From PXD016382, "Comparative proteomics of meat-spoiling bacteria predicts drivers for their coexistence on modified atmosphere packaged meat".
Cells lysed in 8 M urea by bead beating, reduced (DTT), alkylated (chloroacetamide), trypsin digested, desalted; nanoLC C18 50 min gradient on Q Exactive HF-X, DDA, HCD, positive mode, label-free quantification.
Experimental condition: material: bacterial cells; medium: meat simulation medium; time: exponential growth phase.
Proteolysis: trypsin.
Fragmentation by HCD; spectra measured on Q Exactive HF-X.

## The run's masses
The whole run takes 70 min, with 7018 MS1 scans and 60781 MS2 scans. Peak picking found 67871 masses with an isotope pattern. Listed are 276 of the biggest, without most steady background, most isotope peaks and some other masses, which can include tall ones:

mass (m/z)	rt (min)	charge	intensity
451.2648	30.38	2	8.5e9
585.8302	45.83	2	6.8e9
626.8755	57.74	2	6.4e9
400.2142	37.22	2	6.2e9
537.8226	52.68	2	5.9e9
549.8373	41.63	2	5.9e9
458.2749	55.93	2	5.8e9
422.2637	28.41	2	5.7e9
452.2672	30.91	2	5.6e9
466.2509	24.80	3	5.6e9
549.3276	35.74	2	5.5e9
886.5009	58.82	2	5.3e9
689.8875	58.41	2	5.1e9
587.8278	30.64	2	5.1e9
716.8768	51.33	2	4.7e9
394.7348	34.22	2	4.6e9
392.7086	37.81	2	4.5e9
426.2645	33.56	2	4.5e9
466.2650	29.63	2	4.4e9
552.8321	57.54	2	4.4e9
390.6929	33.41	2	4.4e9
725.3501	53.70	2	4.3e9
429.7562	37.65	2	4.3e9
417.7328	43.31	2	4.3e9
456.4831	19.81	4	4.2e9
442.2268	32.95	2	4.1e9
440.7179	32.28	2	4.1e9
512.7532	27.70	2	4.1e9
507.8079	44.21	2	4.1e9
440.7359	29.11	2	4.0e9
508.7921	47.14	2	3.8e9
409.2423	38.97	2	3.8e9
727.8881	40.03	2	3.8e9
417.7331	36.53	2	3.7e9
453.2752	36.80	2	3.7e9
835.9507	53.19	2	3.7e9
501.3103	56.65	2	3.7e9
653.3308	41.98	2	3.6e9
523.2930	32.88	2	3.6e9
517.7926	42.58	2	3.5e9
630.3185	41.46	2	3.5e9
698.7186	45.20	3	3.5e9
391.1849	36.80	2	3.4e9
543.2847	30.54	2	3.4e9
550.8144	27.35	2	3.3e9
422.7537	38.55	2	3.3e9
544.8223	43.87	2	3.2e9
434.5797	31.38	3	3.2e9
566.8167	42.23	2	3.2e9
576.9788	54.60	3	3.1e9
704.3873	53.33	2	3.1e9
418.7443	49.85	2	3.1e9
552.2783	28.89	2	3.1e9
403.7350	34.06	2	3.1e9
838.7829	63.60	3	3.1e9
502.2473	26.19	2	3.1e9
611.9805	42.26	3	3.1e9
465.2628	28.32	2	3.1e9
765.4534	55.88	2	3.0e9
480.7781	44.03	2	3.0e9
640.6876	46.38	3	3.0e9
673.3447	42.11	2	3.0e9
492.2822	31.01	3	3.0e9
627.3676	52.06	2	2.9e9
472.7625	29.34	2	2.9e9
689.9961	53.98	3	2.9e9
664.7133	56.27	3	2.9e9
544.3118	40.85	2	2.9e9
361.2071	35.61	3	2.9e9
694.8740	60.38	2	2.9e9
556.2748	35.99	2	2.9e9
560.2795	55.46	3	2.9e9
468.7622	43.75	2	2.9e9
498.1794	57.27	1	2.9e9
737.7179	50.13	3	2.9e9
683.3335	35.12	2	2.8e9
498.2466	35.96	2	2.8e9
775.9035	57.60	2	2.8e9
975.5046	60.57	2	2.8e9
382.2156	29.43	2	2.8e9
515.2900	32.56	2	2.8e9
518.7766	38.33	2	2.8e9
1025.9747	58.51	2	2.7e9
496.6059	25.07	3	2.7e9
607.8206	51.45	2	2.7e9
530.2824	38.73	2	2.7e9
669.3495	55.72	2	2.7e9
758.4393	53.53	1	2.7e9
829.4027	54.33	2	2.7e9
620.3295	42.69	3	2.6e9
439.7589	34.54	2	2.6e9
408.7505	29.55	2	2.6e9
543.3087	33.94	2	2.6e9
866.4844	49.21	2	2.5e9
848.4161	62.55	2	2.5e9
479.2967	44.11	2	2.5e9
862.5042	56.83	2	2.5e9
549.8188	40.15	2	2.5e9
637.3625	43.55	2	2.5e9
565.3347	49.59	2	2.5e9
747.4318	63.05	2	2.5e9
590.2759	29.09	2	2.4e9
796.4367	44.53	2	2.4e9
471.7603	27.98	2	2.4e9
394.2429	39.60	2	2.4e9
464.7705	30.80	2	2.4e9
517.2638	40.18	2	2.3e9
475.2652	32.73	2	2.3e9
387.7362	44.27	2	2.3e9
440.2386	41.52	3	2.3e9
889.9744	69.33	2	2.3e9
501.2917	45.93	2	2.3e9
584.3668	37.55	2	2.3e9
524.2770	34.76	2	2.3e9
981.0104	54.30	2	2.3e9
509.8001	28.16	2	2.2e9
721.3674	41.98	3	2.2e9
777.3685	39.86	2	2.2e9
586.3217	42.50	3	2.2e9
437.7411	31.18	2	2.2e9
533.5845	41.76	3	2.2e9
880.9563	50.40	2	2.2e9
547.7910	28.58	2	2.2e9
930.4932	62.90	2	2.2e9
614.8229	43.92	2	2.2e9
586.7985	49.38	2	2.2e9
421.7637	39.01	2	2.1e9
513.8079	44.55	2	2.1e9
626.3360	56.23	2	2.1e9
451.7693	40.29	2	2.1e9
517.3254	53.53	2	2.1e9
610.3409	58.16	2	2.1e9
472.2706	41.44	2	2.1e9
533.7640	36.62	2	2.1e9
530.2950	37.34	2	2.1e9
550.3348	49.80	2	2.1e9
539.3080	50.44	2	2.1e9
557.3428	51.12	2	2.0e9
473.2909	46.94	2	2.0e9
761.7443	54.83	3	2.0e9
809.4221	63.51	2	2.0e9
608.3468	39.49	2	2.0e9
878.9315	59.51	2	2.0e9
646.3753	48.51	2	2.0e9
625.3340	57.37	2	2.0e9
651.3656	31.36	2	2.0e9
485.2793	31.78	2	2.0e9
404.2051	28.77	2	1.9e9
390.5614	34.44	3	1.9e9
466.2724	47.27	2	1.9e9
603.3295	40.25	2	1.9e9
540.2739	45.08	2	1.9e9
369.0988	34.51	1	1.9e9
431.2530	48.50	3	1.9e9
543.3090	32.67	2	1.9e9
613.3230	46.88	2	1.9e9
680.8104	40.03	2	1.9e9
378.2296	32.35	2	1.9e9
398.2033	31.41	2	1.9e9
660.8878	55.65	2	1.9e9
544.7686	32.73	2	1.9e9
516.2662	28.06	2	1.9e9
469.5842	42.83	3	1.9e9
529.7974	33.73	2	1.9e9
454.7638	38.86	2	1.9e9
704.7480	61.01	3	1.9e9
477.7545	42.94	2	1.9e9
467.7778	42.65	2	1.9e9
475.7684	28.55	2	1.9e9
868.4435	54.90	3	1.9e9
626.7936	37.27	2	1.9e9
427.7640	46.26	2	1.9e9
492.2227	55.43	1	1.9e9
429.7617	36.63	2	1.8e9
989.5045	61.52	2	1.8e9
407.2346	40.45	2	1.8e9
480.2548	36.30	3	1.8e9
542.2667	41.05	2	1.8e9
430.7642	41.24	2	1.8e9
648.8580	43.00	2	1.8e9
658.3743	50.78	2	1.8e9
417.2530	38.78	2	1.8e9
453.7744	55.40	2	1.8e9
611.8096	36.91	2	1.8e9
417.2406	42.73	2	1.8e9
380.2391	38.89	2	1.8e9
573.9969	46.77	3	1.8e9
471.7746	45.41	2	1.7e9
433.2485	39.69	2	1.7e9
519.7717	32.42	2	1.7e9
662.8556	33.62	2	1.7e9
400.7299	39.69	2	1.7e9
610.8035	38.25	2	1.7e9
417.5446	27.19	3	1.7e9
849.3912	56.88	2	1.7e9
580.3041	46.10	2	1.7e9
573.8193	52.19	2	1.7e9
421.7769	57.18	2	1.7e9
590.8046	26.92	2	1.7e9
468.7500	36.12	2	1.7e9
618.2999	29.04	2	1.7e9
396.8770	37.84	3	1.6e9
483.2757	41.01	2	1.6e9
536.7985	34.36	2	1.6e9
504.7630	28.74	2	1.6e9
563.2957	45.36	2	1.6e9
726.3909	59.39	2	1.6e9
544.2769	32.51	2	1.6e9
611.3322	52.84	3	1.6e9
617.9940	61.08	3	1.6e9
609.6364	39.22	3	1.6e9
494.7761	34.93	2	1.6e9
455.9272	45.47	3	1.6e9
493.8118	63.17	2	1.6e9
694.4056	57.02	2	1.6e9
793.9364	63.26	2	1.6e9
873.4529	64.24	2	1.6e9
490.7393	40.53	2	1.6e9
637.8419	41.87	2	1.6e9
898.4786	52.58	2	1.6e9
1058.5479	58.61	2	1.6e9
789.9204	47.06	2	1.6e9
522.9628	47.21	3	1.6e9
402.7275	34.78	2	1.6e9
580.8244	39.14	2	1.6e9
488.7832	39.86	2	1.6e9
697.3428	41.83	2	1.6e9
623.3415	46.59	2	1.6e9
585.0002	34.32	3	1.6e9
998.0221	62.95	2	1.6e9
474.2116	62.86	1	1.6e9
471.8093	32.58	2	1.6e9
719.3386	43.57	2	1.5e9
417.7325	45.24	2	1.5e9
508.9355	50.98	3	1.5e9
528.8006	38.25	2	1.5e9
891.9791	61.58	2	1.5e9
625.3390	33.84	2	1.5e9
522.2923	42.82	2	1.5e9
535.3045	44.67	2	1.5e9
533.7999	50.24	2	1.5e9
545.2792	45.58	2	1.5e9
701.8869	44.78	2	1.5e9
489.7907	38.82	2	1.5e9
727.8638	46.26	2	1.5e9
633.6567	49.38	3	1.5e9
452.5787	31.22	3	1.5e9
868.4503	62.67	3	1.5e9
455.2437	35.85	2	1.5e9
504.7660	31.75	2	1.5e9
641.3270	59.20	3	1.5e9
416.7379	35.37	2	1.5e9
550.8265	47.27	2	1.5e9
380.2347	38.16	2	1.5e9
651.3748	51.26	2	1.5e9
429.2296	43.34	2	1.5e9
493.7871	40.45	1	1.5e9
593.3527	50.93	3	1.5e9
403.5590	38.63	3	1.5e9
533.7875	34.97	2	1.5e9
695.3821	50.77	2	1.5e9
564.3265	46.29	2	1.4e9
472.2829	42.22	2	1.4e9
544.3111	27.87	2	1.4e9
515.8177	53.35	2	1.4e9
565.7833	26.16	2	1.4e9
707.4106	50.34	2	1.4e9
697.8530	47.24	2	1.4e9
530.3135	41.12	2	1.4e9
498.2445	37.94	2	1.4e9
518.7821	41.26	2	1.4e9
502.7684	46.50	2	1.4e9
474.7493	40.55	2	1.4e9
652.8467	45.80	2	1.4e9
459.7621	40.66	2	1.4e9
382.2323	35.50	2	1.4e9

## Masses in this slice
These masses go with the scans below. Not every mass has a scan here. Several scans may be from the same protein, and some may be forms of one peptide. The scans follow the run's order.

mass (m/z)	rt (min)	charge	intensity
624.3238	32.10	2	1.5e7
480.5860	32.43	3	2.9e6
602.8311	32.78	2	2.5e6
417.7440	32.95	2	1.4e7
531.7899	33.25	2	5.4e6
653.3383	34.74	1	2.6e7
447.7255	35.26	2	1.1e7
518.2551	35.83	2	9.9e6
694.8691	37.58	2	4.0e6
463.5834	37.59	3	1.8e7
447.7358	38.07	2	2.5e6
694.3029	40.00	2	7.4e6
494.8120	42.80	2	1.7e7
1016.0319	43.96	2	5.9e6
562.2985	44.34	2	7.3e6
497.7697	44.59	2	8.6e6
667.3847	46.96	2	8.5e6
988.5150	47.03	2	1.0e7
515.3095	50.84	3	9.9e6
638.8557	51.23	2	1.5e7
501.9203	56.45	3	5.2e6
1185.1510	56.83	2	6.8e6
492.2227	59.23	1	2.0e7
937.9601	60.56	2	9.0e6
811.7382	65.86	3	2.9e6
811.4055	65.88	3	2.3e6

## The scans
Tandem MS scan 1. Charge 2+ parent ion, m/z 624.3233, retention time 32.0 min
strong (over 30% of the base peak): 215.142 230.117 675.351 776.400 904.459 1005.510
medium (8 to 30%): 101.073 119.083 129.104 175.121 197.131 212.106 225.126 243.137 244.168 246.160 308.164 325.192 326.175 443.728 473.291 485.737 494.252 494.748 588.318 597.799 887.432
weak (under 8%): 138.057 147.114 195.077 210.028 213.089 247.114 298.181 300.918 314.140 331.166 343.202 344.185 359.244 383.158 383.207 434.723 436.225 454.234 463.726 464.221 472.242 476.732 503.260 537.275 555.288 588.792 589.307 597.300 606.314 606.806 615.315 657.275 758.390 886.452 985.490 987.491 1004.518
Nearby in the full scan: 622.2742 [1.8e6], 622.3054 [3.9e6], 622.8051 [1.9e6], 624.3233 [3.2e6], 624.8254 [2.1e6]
Identified fragments: y_1 = 175.12; y_2 = 246.16; y_3 = 359.24; y_4 = 473.29; y_5 = 588.32; y_6 = 675.35; y_7 = 776.40; y_8 = 904.46; y_9 = 1005.51; y_9++ = 503.26; b_2 = 243.14; b_3 = 344.19; b_4 = 472.24; y_7-H2O = 758.39; y_8-H2O = 886.45; y_8-NH3 = 887.43; y_8-H2O++ = 443.73; y_9-H2O = 987.49; y_9-H2O++ = 494.25; y_9-NH3++ = 494.75; b_2-H2O = 225.13; b_3-H2O = 326.18; b_4-H2O = 454.23; b_5-H2O = 555.29; a_2 = 215.14; p-H2O++ = 615.32; int TQ-H2O = 212.11; int TQ = 230.12; int LTQ-H2O = 325.19; int TQT = 331.17; int LTQ = 343.20; imm Q = 101.07
Top candidate: ELTQTSDNLAR (99%)
Protein: Chromosome partition protein Smc (smc, A0AB35FXT8)

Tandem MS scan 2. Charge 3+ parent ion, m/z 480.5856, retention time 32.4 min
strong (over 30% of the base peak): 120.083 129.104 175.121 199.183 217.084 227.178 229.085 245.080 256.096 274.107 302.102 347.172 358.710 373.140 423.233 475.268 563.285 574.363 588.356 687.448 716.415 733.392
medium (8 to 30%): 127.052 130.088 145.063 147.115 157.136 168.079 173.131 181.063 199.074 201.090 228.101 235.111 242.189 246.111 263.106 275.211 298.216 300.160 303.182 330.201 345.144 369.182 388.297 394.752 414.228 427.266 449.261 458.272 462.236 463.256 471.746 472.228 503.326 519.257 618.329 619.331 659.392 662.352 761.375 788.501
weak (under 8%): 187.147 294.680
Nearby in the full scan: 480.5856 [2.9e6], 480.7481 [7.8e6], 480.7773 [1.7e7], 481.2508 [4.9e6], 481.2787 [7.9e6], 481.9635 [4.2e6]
Identified fragments: y_1 = 175.12
Top candidate: VQQDILHDTQSR (30%)
Protein: Chromosome partition protein Smc (smc, A0AB35FXT8), if the peptide is right

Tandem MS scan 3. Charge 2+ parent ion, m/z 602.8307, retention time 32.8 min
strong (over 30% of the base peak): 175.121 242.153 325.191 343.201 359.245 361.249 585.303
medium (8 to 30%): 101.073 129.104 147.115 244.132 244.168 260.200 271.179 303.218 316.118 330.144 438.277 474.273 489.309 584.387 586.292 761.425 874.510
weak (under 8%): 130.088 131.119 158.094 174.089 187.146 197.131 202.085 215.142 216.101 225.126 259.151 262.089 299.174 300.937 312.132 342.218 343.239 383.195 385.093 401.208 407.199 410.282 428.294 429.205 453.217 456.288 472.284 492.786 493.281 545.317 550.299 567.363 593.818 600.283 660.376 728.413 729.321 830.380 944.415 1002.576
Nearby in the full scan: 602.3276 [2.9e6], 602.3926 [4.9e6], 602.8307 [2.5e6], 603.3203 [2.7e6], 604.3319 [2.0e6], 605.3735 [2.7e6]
Identified fragments: y_1 = 175.12; y_2 = 303.22; y_5 = 660.38; y_6 = 761.43; y_7 = 874.51; y_8 = 1002.58; b_2 = 202.09; b_3 = 330.14; y_1-NH3 = 158.09; y_8-H2O++ = 492.79; y_8-NH3++ = 493.28; b_3-H2O = 312.13; a_2 = 174.09; p-NH3++ = 593.82; imm Q = 101.07
Top candidate: NSQLTDLEKR picked at isotope +1 (99%)
Protein: Chromosome partition protein Smc (smc, A0AB35FXT8)

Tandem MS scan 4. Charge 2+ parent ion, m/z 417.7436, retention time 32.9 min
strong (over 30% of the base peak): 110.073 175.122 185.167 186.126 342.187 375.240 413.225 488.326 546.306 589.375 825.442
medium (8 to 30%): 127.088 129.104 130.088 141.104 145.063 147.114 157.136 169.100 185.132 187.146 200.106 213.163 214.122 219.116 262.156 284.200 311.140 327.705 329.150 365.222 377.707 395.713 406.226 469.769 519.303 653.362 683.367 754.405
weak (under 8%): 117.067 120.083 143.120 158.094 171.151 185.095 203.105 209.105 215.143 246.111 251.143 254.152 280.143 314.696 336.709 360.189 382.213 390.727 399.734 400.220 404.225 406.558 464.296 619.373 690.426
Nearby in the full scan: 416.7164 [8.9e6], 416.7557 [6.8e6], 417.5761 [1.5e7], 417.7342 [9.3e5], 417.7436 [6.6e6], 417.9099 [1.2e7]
Identified fragments: y_1 = 175.12; y_2 = 262.16; y_3 = 375.24; y_4 = 488.33; y_5 = 589.38; y_6 = 690.43; b_2 = 145.06; b_3 = 246.11; y_1-NH3 = 158.09; y_6-H2O++ = 336.71; y_7-H2O++ = 365.22; b_4-H2O = 329.15; a_2 = 117.07
Top candidate: SGTTILSR (99%)
Protein: Chromosome partition protein Smc (smc, A0AB35FXT8)
Further peaks fit a co-eluting peptide: NVVIAAHGNSLR [z=3] - b_2 = 214.12; y_5 = 546.31; y_6 = 683.37; y_7 = 754.41; y_8 = 825.44

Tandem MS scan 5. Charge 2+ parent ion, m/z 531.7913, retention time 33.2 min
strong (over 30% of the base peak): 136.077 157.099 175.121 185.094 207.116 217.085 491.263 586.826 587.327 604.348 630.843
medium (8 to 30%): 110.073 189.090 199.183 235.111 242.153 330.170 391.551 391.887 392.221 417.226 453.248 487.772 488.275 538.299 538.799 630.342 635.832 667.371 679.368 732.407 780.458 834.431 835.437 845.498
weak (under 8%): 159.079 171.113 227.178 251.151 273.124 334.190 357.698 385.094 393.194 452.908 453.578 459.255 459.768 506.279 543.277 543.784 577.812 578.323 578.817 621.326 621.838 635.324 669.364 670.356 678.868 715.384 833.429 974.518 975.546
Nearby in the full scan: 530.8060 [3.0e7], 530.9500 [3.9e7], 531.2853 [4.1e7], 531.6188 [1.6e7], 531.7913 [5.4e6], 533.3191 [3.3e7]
Identified fragments: y_1 = 175.12; y_4 = 491.26; y_5 = 604.35; y_6 = 732.41; y_7 = 845.50; y_8++ = 487.77; b_2 = 217.09; b_3 = 330.17; y_5-NH3 = 587.33; y_6-NH3 = 715.38; a_2 = 189.09; y_8++ iso1 = 488.28
Top candidate: SELQISQTR picked at isotope +1 (99%)
Protein: Chromosome partition protein Smc (smc, A0AB35FXT8)

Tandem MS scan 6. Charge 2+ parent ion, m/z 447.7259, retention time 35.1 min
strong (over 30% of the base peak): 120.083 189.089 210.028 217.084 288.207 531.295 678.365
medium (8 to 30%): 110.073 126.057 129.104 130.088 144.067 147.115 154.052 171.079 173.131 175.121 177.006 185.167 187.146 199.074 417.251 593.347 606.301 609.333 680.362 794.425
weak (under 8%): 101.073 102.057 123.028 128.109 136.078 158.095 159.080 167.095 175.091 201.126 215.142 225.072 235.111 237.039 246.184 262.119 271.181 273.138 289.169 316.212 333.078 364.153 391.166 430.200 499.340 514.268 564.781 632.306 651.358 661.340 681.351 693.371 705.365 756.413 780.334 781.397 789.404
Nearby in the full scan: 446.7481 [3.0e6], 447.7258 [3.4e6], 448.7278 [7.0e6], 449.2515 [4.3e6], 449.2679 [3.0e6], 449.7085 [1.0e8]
Identified fragments: y_1 = 175.12; y_2 = 288.21; y_3 = 417.25; y_4 = 531.30; y_5 = 678.37; b_2 = 217.08; b_3 = 364.15; y_1-NH3 = 158.10; y_2-NH3 = 271.18; y_4-NH3 = 514.27; y_5-NH3 = 661.34; y_6-H2O = 789.40; b_2-H2O = 199.07; a_2 = 189.09; int EFN = 391.17; imm E = 102.06; imm F = 120.08
Top candidate: SEFNEIR (99%)
Protein: Chromosome partition protein Smc (smc, A0AB35FXT8)

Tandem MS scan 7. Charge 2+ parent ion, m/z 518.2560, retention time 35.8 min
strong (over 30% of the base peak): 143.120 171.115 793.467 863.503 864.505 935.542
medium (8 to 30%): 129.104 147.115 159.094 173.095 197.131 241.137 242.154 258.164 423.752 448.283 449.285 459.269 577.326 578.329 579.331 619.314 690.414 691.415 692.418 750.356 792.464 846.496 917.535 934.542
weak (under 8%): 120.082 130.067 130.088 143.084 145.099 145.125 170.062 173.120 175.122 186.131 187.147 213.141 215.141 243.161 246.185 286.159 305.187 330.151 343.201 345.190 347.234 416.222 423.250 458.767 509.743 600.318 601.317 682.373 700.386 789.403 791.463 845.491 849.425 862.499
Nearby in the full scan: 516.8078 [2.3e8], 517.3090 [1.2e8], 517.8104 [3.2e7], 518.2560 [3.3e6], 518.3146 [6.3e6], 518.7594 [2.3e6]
Identified fragments: y_1 = 147.12; y_3 = 305.19; y_6 = 619.31; y_7 = 750.36; y_8 = 849.43; b_2 = 286.16; y_1-H2O = 129.10; y_1-NH3 = 130.09; y_4-NH3 = 416.22; a_2 = 258.16; p-NH3++ = 509.74; imm W = 159.09
Top candidate: WVMGEQSAK (90%)
Protein: Chromosome partition protein Smc (smc, A0AB35FXT8)
Further peaks fit a co-eluting peptide: VAATLETTVK [z=2] - b_2 = 171.12; b_3 = 242.15; y_2 = 246.19; b_4 = 343.20; y_3 = 347.23; y_4 = 448.28; y_5 = 577.33; y_6 = 690.41; y_7 = 791.46; y_8 = 862.50

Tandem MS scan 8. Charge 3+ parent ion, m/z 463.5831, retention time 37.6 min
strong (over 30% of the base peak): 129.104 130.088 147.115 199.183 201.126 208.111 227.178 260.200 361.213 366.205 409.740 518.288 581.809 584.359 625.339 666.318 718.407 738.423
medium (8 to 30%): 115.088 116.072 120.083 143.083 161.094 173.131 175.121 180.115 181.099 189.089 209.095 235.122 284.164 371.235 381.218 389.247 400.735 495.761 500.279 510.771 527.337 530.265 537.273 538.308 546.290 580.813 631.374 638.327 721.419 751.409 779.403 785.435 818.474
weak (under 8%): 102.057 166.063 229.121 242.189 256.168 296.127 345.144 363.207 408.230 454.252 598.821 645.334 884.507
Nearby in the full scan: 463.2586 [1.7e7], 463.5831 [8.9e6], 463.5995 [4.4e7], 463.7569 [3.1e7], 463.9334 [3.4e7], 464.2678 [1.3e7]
Identified fragments: y_1 = 175.12; y_4 = 530.27; y_8++ = 495.76; y_10++ = 580.81; y_11++ = 645.33; b_2 = 229.12; b_4-H2O = 381.22; a_2 = 201.13; imm E = 102.06; imm F = 120.08
Top candidate: VEGIFNAKPEER (90%)
Protein: Chromosome partition protein Smc (smc, A0AB35FXT8)

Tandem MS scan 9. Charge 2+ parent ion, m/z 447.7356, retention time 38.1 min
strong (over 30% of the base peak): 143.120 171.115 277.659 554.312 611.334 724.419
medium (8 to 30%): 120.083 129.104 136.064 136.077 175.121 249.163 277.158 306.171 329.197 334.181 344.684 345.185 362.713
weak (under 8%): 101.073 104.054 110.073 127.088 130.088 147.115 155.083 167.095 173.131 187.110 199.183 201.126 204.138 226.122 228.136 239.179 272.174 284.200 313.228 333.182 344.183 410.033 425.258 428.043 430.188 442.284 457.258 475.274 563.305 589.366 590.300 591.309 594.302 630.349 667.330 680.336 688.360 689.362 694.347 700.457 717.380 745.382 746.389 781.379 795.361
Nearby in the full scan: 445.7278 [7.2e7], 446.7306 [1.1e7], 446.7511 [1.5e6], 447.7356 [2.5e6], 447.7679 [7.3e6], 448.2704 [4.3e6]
Identified fragments: y_1 = 175.12; y_4 = 563.31; y_5 = 694.35; y_6 = 781.38; b_2 = 201.13; y_5-CH4SO = 630.35; y_6-CH4SO = 717.38; a_2 = 173.13; imm Q = 101.07; imm M = 104.05
Top candidate: ISMQLM(+15.99)R (85%)
Protein: Chromosome partition protein Smc (smc, A0AB35FXT8)

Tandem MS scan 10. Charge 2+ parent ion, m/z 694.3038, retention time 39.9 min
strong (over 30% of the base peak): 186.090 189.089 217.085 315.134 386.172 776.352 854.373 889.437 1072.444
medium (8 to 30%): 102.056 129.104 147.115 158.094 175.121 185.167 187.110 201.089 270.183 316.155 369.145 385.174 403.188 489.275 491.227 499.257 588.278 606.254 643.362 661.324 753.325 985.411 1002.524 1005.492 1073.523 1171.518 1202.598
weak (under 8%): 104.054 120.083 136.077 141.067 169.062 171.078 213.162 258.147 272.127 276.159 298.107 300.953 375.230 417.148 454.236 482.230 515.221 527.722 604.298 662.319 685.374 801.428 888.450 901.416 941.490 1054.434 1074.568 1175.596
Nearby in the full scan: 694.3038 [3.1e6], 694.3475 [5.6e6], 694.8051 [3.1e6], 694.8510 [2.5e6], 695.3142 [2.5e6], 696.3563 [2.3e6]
Identified fragments: y_1 = 175.12; y_4 = 491.23; y_5 = 606.25; y_6 = 753.33; y_7 = 854.37; y_8 = 985.41; y_9 = 1072.44; y_10 = 1171.52; b_2 = 217.09; b_3 = 316.16; b_4 = 403.19; y_1-NH3 = 158.09; y_9-H2O = 1054.43; y_9-H2O++ = 527.72; b_4-H2O = 385.17; a_2 = 189.09; int VS = 187.11; imm E = 102.06; imm M = 104.05; imm F = 120.08
Top candidate: SEVSMTFDNSDR (99%)
Protein: Chromosome partition protein Smc (smc, A0AB35FXT8)
Further peaks fit a co-eluting peptide: VIGIGM(+15.99)GTPGTVNR [z=2] - b_2 = 213.16; b_3 = 270.18; y_6 = 643.36; y_8 = 801.43; y_10 = 1005.49; y_12 = 1175.60

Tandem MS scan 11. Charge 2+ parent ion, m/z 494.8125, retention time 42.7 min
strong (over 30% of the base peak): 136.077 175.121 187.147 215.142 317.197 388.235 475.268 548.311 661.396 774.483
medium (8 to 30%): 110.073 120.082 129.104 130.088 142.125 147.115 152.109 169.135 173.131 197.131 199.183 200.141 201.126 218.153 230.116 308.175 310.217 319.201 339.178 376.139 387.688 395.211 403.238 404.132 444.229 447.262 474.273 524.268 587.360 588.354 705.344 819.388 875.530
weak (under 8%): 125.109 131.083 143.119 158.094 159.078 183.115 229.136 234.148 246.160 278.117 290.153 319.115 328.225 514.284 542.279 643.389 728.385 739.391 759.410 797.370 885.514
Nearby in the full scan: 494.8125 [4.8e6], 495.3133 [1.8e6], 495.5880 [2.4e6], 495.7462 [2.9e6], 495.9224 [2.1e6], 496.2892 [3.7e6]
Identified fragments: y_1 = 147.12; y_2 = 218.15; y_3 = 319.20; y_4 = 447.26; y_5 = 548.31; y_6 = 661.40; y_7 = 774.48; y_8 = 875.53; b_2 = 215.14; b_3 = 328.23; y_1-H2O = 129.10; y_1-NH3 = 130.09; y_2-H2O = 200.14; y_2-NH3 = 201.13; y_6-H2O = 643.39; b_2-H2O = 197.13; b_3-H2O = 310.22; a_2 = 187.15
Top candidate: LTLLTQTAK (99%)
Protein: Chromosome partition protein Smc (smc, A0AB35FXT8)

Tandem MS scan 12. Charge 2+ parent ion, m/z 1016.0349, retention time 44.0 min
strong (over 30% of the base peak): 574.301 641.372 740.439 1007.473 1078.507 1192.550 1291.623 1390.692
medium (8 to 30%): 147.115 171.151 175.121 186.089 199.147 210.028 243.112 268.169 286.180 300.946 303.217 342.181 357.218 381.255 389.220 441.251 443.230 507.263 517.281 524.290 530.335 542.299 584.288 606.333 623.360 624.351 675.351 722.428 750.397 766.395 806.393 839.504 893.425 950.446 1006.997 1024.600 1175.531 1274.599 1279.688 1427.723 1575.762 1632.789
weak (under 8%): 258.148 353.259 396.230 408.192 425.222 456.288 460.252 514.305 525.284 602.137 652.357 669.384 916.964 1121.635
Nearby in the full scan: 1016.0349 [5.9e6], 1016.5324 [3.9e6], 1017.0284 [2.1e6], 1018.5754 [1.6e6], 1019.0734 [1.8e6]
Identified fragments: y_1 = 147.12; y_3 = 389.22; y_4 = 460.25; y_5 = 517.28; y_6 = 574.30; y_7 = 675.35; y_8 = 806.39; y_9 = 893.43; y_10 = 950.45; y_11 = 1007.47; y_12 = 1078.51; y_13 = 1192.55; y_14 = 1291.62; y_15 = 1390.69; y_17 = 1575.76; y_18 = 1632.79; y_20++ = 916.96; b_2 = 199.15; b_3 = 286.18; b_5 = 456.29; b_7 = 641.37; b_8 = 740.44; b_9 = 839.50; b_11 = 1024.60; y_2-NH3 = 258.15; y_4-NH3 = 443.23; y_13-NH3 = 1175.53; y_14-NH3 = 1274.60; b_3-H2O = 268.17; b_4-H2O = 381.26; b_7-H2O = 623.36; b_7-NH3 = 624.35; b_8-H2O = 722.43; a_2 = 171.15; int GQ = 186.09; int NQ = 243.11; int GGQV = 342.18; int VSLG = 357.22; int QVVN = 441.25
Top candidate: VVSLGGQVVNAGGSMTGGANQK (99%)
Protein: Chromosome partition protein Smc (smc, A0AB35FXT8)

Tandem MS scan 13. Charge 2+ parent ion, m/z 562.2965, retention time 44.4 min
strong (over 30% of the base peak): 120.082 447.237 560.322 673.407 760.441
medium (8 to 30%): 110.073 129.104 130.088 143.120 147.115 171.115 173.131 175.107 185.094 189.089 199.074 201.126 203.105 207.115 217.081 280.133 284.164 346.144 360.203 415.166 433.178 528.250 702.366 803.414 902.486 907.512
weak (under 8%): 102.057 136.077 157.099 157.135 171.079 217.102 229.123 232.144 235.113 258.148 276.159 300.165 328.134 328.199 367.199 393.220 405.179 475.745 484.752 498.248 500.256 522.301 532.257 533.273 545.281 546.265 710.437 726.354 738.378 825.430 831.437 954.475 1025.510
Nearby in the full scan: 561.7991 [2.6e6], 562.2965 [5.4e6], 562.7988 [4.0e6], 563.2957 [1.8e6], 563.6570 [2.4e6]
Identified fragments: y_2 = 232.14; y_3 = 360.20; y_4 = 447.24; y_5 = 560.32; y_6 = 673.41; y_7 = 760.44; y_8 = 907.51; y_6-H2O++ = 328.20; b_2-H2O = 199.07; b_3-H2O = 346.14; b_4-H2O = 433.18; b_5-H2O = 546.27; a_1 = 102.06; a_2 = 189.09; int SI-CO = 173.13; int SI = 201.13; int SF-CO = 207.12; int SF-H2O = 217.10; int SF = 235.11; imm F = 120.08
Top candidate: ESFSIISQGR (99%)
Protein: Chromosome partition protein Smc (smc, A0AB35FXT8)
Further peaks fit a co-eluting peptide: VAEVDIMYGK [z=2] - y_1 = 147.12; b_2 = 171.12; y_3 = 367.20; y_4 = 498.25; y_6 = 726.35; y_7 = 825.43; y_8 = 954.48; y_9 = 1025.51

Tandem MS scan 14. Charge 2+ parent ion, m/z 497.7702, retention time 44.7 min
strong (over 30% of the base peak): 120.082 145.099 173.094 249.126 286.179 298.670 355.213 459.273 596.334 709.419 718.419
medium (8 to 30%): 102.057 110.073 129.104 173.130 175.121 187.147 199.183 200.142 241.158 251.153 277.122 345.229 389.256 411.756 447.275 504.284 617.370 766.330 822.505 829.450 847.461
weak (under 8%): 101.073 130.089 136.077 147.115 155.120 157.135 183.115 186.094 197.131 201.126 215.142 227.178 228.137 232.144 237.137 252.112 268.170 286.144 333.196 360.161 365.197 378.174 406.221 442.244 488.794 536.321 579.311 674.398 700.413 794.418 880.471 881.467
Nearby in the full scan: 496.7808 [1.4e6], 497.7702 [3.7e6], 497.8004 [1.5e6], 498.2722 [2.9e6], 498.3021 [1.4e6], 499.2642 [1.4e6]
Identified fragments: y_1 = 175.12; y_3 = 389.26; y_4 = 504.28; y_5 = 617.37; y_6 = 718.42; y_7 = 847.46; b_2 = 277.12; b_3 = 378.17; y_6-H2O = 700.41; y_7-H2O = 829.45; b_3-H2O = 360.16; a_2 = 249.13; imm E = 102.06; imm F = 120.08
Top candidate: FETLDTLR (99%)
Protein: Chromosome partition protein Smc (smc, A0AB35FXT8)

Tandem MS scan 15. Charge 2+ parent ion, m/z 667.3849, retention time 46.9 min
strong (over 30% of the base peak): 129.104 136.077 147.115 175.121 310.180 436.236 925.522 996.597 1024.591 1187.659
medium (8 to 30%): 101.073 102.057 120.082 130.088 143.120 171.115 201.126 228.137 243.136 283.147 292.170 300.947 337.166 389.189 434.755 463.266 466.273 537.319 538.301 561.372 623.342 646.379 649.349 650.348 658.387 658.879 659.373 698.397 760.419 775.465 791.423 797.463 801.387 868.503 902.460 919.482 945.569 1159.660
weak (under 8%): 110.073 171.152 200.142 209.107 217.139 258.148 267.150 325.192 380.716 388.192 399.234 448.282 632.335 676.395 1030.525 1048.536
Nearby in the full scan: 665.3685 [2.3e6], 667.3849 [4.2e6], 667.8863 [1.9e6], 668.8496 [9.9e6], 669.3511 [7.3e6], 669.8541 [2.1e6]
Identified fragments: y_1 = 147.12; y_2 = 310.18; y_4 = 466.27; b_6 = 698.40; b_7 = 797.46; b_7++ = 399.23; b_8 = 868.50; b_8++ = 434.76; b_9 = 925.52; b_9++ = 463.27; b_10 = 1024.59; b_11 = 1187.66; y_1-H2O = 129.10; y_1-NH3 = 130.09; y_2-H2O = 292.17; y_11-H2O = 1159.66; a_10 = 996.60; p-H2O++ = 658.39; p-NH3++ = 658.88; int GI-CO = 143.12; int GI = 171.12; int VAG = 228.14; int IE = 243.14; imm E = 102.06; imm Y = 136.08
Top candidate: RGIIEEVAGVYK (99%)
Protein: Chromosome partition protein Smc (smc, A0AB35FXT8)

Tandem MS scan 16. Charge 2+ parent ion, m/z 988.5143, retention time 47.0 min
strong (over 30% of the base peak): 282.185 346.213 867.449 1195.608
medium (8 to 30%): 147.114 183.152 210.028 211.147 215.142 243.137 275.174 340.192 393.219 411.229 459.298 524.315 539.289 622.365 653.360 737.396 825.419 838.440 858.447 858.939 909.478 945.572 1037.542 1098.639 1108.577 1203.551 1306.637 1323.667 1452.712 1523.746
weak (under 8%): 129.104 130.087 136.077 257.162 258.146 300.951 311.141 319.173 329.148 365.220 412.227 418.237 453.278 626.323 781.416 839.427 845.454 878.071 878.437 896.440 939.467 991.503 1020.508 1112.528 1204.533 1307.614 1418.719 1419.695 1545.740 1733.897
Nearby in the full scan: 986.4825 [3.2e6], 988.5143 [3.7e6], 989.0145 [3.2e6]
Identified fragments: y_1 = 147.11; y_2 = 275.17; y_3 = 346.21; y_4 = 459.30; y_5 = 622.37; y_6 = 737.40; y_7 = 838.44; y_8 = 909.48; y_9 = 1037.54; y_10 = 1108.58; y_11 = 1195.61; y_12 = 1323.67; y_13 = 1452.71; y_14 = 1523.75; y_16 = 1733.90; y_16++ = 867.45; b_2 = 243.14; b_3 = 340.19; b_4 = 453.28; b_5 = 524.32; b_6 = 653.36; b_7 = 781.42; y_1-H2O = 129.10; y_1-NH3 = 130.09; y_2-H2O = 257.16; y_2-NH3 = 258.15; y_9-NH3 = 1020.51; y_12-NH3 = 1306.64; y_16-H2O++ = 858.45; y_16-NH3++ = 858.94; a_2 = 215.14; int PL-CO = 183.15; int PL = 211.15; int PLA = 282.19; int AEQ-H2O = 311.14; int AEQ = 329.15; int EPLA = 411.23; int PLAEQ = 539.29; int PLAEQS = 626.32; imm Y = 136.08
Top candidate: IEPLAEQSAQATDYIAQK (99%)
Protein: Chromosome partition protein Smc (smc, A0AB35FXT8)

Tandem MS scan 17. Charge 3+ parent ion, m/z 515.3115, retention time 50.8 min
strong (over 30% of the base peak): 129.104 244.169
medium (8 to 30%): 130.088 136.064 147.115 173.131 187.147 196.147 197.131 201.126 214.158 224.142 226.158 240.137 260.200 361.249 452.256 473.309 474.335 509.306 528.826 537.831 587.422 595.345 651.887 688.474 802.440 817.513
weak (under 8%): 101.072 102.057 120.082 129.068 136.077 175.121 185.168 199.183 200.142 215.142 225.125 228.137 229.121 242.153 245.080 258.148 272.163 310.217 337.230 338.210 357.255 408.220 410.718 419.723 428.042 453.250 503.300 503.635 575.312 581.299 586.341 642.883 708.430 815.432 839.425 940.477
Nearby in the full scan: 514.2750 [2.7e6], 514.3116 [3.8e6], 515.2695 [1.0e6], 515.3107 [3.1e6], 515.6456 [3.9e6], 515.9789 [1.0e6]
Identified fragments: y_1 = 147.12; y_2 = 260.20; y_3 = 361.25; y_4 = 474.34; y_5 = 587.42; y_6 = 688.47; y_7 = 817.51; y_8++ = 473.31; y_9++ = 537.83; y_10++ = 595.35; y_11++ = 651.89; y_12++ = 708.43; b_2 = 242.15; y_1-H2O = 129.10; y_1-NH3 = 130.09; y_9-H2O++ = 528.83; y_10-H2O++ = 586.34; y_11-H2O++ = 642.88; b_2-H2O = 224.14; b_2-NH3 = 225.13; b_3-H2O = 337.23; b_3-NH3 = 338.21; b_4-H2O = 452.26; b_5-H2O = 581.30; b_7-NH3 = 839.43; b_7-H2O++ = 419.72; b_8-NH3 = 940.48; a_1 = 101.07; a_2 = 214.16; p-H2O+++ = 509.31; int TL-CO = 187.15; int TL-H2O = 197.13; int LD-CO = 201.13; int TL = 215.14; int LD = 229.12; int EK-H2O = 240.14; int DE = 245.08; int EK = 258.15; imm E = 102.06
Top candidate: QLLDEKETLLTLK (99%)
Protein: Chromosome partition protein Smc (smc, A0AB35FXT8)

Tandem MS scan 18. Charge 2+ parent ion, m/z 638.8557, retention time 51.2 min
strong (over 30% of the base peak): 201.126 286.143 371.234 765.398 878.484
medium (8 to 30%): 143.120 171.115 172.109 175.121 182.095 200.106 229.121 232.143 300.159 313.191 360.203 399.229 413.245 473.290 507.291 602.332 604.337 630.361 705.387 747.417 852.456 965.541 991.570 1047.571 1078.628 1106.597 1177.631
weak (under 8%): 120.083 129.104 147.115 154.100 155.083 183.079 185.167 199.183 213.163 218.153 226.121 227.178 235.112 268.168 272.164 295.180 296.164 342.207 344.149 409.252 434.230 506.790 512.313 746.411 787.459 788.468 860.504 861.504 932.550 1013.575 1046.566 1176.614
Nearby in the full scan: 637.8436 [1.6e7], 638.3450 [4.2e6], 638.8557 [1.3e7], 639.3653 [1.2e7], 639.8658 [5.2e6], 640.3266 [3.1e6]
Identified fragments: y_1 = 175.12; y_2 = 232.14; y_3 = 360.20; y_4 = 473.29; y_5 = 602.33; y_6 = 765.40; y_7 = 878.48; y_8 = 991.57; y_9 = 1106.60; y_10 = 1177.63; b_2 = 171.12; b_3 = 286.14; b_4 = 399.23; b_5 = 512.31; a_2 = 143.12; a_4 = 371.23; int II-CO = 199.18; int DI-CO = 201.13; int II = 227.18; int DI = 229.12; int ADI = 300.16; int DII = 342.21; int ADII = 413.25
Top candidate: VADIIYEIQGR (99%)
Protein: Chromosome partition protein Smc (smc, A0AB35FXT8)
Further peaks fit a co-eluting peptide: QAILFTGISEAK [z=2] - y_1 = 147.12; b_2 = 200.11; y_2 = 218.15; b_3 = 313.19; y_4 = 434.23; y_6 = 604.34; y_7 = 705.39; y_8 = 852.46; y_9 = 965.54; y_10 = 1078.63

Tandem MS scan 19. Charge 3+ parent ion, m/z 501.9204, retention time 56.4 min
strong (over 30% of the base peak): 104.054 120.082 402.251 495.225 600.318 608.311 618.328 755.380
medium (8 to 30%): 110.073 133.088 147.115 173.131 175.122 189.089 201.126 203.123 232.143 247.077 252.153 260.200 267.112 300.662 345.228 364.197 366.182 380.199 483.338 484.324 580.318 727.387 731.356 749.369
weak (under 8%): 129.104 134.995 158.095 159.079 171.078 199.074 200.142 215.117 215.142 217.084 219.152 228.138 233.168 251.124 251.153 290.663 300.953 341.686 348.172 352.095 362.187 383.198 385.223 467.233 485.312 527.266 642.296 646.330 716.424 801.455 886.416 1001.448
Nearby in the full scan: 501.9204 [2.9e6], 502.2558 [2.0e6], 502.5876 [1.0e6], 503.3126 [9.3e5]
Identified fragments: y_1 = 175.12; y_2 = 232.14; y_3 = 345.23; y_4 = 402.25; y_5++ = 252.15; y_6 = 618.33; y_7 = 749.37; b_3 = 366.18; b_4 = 495.23; b_5 = 608.31; b_6 = 755.38; b_7 = 886.42; b_8 = 1001.45; y_1-NH3 = 158.10; y_2-NH3 = 215.12; y_4-NH3 = 385.22; y_6-H2O = 600.32; y_6-H2O++ = 300.66; y_7-H2O = 731.36; b_3-H2O = 348.17; a_2 = 201.13; a_4 = 467.23; a_5 = 580.32; a_6 = 727.39; int TG = 159.08; int DT-CO = 189.09; int DT-H2O = 199.07; int DT = 217.08; int GLG = 228.14; int MD = 247.08; int IH = 251.15; int HE = 267.11; int IHE-H2O = 362.19; int IHE = 380.20; int HELF = 527.27; imm M = 104.05; imm H = 110.07; imm F = 120.08
Top candidate: DIHELFMDTGLGR (99%)
Protein: Chromosome partition protein Smc (smc, A0AB35FXT8)

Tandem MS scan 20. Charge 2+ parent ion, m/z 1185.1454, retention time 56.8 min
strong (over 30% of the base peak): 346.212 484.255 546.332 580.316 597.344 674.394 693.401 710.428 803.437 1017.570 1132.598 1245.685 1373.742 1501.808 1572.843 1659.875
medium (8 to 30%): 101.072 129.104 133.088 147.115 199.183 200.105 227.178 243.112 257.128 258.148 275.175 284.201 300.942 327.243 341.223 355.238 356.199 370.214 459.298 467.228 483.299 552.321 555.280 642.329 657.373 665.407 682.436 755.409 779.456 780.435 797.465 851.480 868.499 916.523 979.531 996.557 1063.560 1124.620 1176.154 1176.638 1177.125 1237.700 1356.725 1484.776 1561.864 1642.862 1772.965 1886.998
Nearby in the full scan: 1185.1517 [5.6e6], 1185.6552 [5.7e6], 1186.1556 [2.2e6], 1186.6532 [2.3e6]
Identified fragments: y_1 = 147.12; y_2 = 275.18; y_3 = 346.21; y_4 = 459.30; y_5 = 546.33; y_6 = 674.39; y_7 = 803.44; y_8 = 916.52; y_9 = 1017.57; y_10 = 1132.60; y_11 = 1245.69; y_12 = 1373.74; y_13 = 1501.81; y_14 = 1572.84; y_15 = 1659.88; y_16 = 1772.97; y_17 = 1887.00; b_2 = 227.18; b_3 = 284.20; b_4 = 355.24; b_5 = 483.30; b_6 = 597.34; b_7 = 710.43; b_8 = 797.47; b_9 = 868.50; b_10 = 996.56; b_11 = 1124.62; b_12 = 1237.70; y_1-H2O = 129.10; y_2-NH3 = 258.15; y_12-NH3 = 1356.73; y_13-NH3 = 1484.78; y_15-NH3 = 1642.86; y_20-NH3++ = 1063.56; b_6-NH3 = 580.32; b_7-NH3 = 693.40; b_8-H2O = 779.46; b_8-NH3 = 780.44; b_9-NH3 = 851.48; b_10-NH3 = 979.53; a_2 = 199.18; a_4 = 327.24; a_7 = 682.44; p-H2O++ = 1176.15; p-NH3++ = 1176.64; int AQ = 200.11; int QN = 243.11; int QQ = 257.13; int QNL = 356.20; int QQI = 370.21; imm Q = 101.07
Top candidate: LIGAQNLSAQQIDTLEQSIAQK (90%)
Protein: Chromosome partition protein Smc (smc, A0AB35FXT8)

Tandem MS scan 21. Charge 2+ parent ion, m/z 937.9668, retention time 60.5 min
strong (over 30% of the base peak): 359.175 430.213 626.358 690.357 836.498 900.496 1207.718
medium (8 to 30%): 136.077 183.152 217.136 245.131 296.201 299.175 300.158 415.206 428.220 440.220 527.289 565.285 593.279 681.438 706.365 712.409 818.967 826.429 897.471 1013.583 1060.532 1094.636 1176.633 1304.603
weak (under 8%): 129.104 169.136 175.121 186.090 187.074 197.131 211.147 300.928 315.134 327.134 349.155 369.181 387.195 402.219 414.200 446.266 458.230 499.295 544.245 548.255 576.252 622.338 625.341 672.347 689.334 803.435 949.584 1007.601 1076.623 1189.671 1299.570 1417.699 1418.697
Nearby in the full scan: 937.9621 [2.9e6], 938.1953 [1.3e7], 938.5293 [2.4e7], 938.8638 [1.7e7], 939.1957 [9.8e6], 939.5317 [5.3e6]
Identified fragments: y_1 = 175.12; y_5 = 622.34; y_7 = 826.43; y_8 = 897.47; y_9 = 1060.53; y_11 = 1304.60; y_12 = 1417.70; b_2 = 187.07; b_3 = 300.16; b_4 = 387.20; b_5 = 458.23; b_4-H2O = 369.18; b_5-H2O = 440.22; imm Y = 136.08; y_12 iso1 = 1418.70
Top candidate: DALSALDEYAGFYQGVR (99%)
Protein: Chromosome partition protein Smc (smc, A0AB35FXT8)
Further peaks fit a co-eluting peptide: IGQEVGKPVVSIPFNAYIPIPM(+15.99)GIEK [z=3] - b_3 = 299.18; b_4 = 428.22; y_4 = 446.27; b_5 = 527.29; y_6 = 690.36; b_7 = 712.41; y_8 = 900.50; b_10 = 1007.60; y_9 = 1013.58; b_11 = 1094.64; b_12 = 1207.72

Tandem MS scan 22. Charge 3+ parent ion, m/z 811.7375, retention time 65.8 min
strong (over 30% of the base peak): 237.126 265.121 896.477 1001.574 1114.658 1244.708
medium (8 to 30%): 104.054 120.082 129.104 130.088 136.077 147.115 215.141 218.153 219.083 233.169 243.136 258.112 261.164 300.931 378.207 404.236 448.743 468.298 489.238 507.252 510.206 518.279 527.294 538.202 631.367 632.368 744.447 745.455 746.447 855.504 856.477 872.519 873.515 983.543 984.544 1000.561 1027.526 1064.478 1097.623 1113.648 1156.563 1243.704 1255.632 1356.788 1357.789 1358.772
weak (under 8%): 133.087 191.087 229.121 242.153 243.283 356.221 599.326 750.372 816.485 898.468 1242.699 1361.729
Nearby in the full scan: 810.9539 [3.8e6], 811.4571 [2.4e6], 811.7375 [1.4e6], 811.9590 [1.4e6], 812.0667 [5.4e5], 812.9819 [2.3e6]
Identified fragments: y_1 = 147.12; y_4 = 468.30; y_8 = 896.48; y_8++ = 448.74; y_9 = 1027.53; y_10 = 1156.56; y_11 = 1255.63; b_2 = 219.08; b_5 = 538.20; b_11 = 1064.48; y_1-H2O = 129.10; y_1-NH3 = 130.09; a_2 = 191.09; a_5 = 510.21; int VAA = 242.15; int AAD = 258.11; imm M = 104.05; imm F = 120.08
Top candidate: MSDGFIGVAADLVEMPAEMHAIK picked at isotope +1 (90%)
Protein: Chromosome partition protein Smc (smc, A0AB35FXT8)

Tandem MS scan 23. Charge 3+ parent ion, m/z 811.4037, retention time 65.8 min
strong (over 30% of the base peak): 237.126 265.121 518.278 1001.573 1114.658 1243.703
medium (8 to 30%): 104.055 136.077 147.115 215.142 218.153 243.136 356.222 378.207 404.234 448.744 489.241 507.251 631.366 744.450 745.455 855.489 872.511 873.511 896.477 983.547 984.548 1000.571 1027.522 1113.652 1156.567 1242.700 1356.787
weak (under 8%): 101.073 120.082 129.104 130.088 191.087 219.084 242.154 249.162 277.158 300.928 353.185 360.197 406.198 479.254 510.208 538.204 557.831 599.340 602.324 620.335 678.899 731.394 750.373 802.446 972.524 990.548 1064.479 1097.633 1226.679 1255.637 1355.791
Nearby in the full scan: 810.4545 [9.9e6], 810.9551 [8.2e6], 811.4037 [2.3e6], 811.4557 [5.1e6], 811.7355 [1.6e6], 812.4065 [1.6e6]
Identified fragments: y_1 = 147.12; y_5 = 599.34; y_8 = 896.48; y_8++ = 448.74; y_9 = 1027.52; y_10 = 1156.57; y_11 = 1255.64; b_2 = 219.08; b_5 = 538.20; b_11 = 1064.48; y_1-H2O = 129.10; y_1-NH3 = 130.09; a_2 = 191.09; a_5 = 510.21; imm M = 104.06; imm F = 120.08
Top candidate: MSDGFIGVAADLVEMPAEMHAIK (90%)
Protein: Chromosome partition protein Smc (smc, A0AB35FXT8)
Further peaks fit a co-eluting peptide: TYLELQQLLNWAK [z=2] - y_2 = 218.15; b_2 = 265.12; b_3 = 378.21; y_3 = 404.23; b_4 = 507.25; y_4 = 518.28; b_5 = 620.34; y_5 = 631.37; y_6 = 744.45; y_7 = 872.51; y_8 = 1000.57; y_9 = 1113.65; y_10 = 1242.70; y_11 = 1355.79

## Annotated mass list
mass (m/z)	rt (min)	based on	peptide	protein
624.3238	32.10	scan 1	ELTQTSDNLAR	smc
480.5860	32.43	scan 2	VQQDILHDTQSR (only a guess)	smc, if the peptide is right
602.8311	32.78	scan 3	NSQLTDLEKR picked at isotope +1	smc
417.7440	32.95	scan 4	SGTTILSR	smc
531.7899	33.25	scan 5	SELQISQTR picked at isotope +1	smc
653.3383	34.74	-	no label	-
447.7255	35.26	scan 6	SEFNEIR	smc
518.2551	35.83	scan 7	WVMGEQSAK	smc
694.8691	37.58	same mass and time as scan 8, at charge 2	VEGIFNAKPEER	smc
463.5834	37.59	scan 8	VEGIFNAKPEER	smc
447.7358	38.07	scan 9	ISMQLM(+15.99)R	smc
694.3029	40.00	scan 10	SEVSMTFDNSDR	smc
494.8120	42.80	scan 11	LTLLTQTAK	smc
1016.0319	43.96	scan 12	VVSLGGQVVNAGGSMTGGANQK	smc
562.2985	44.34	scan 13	ESFSIISQGR	smc
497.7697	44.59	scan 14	FETLDTLR	smc
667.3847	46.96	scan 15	RGIIEEVAGVYK	smc
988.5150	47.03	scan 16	IEPLAEQSAQATDYIAQK	smc
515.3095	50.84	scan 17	QLLDEKETLLTLK	smc
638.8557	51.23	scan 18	VADIIYEIQGR	smc
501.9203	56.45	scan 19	DIHELFMDTGLGR	smc
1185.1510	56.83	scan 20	LIGAQNLSAQQIDTLEQSIAQK	smc
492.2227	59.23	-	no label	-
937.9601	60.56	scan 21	DALSALDEYAGFYQGVR	smc
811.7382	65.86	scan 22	MSDGFIGVAADLVEMPAEMHAIK picked at isotope +1	smc
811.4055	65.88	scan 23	MSDGFIGVAADLVEMPAEMHAIK	smc

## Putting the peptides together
- Scans 1, 3, 4, 5, 6, 7, 8, 9, 10, 11, 12, 13, 14, 15, 16, 17, 18, 19, 20, 21, 22 and 23: 21 peptides of Chromosome partition protein Smc (smc, A0AB35FXT8). These scans cover residues 46-54, 78-89, 93-99, 123-169, 180-219, 222-229, 277-283, 300-331, 420-432, 491-507, 594-616, 645-674, 685-693 and 711-719 of its 1184 residues. Scan 2 may belong here too.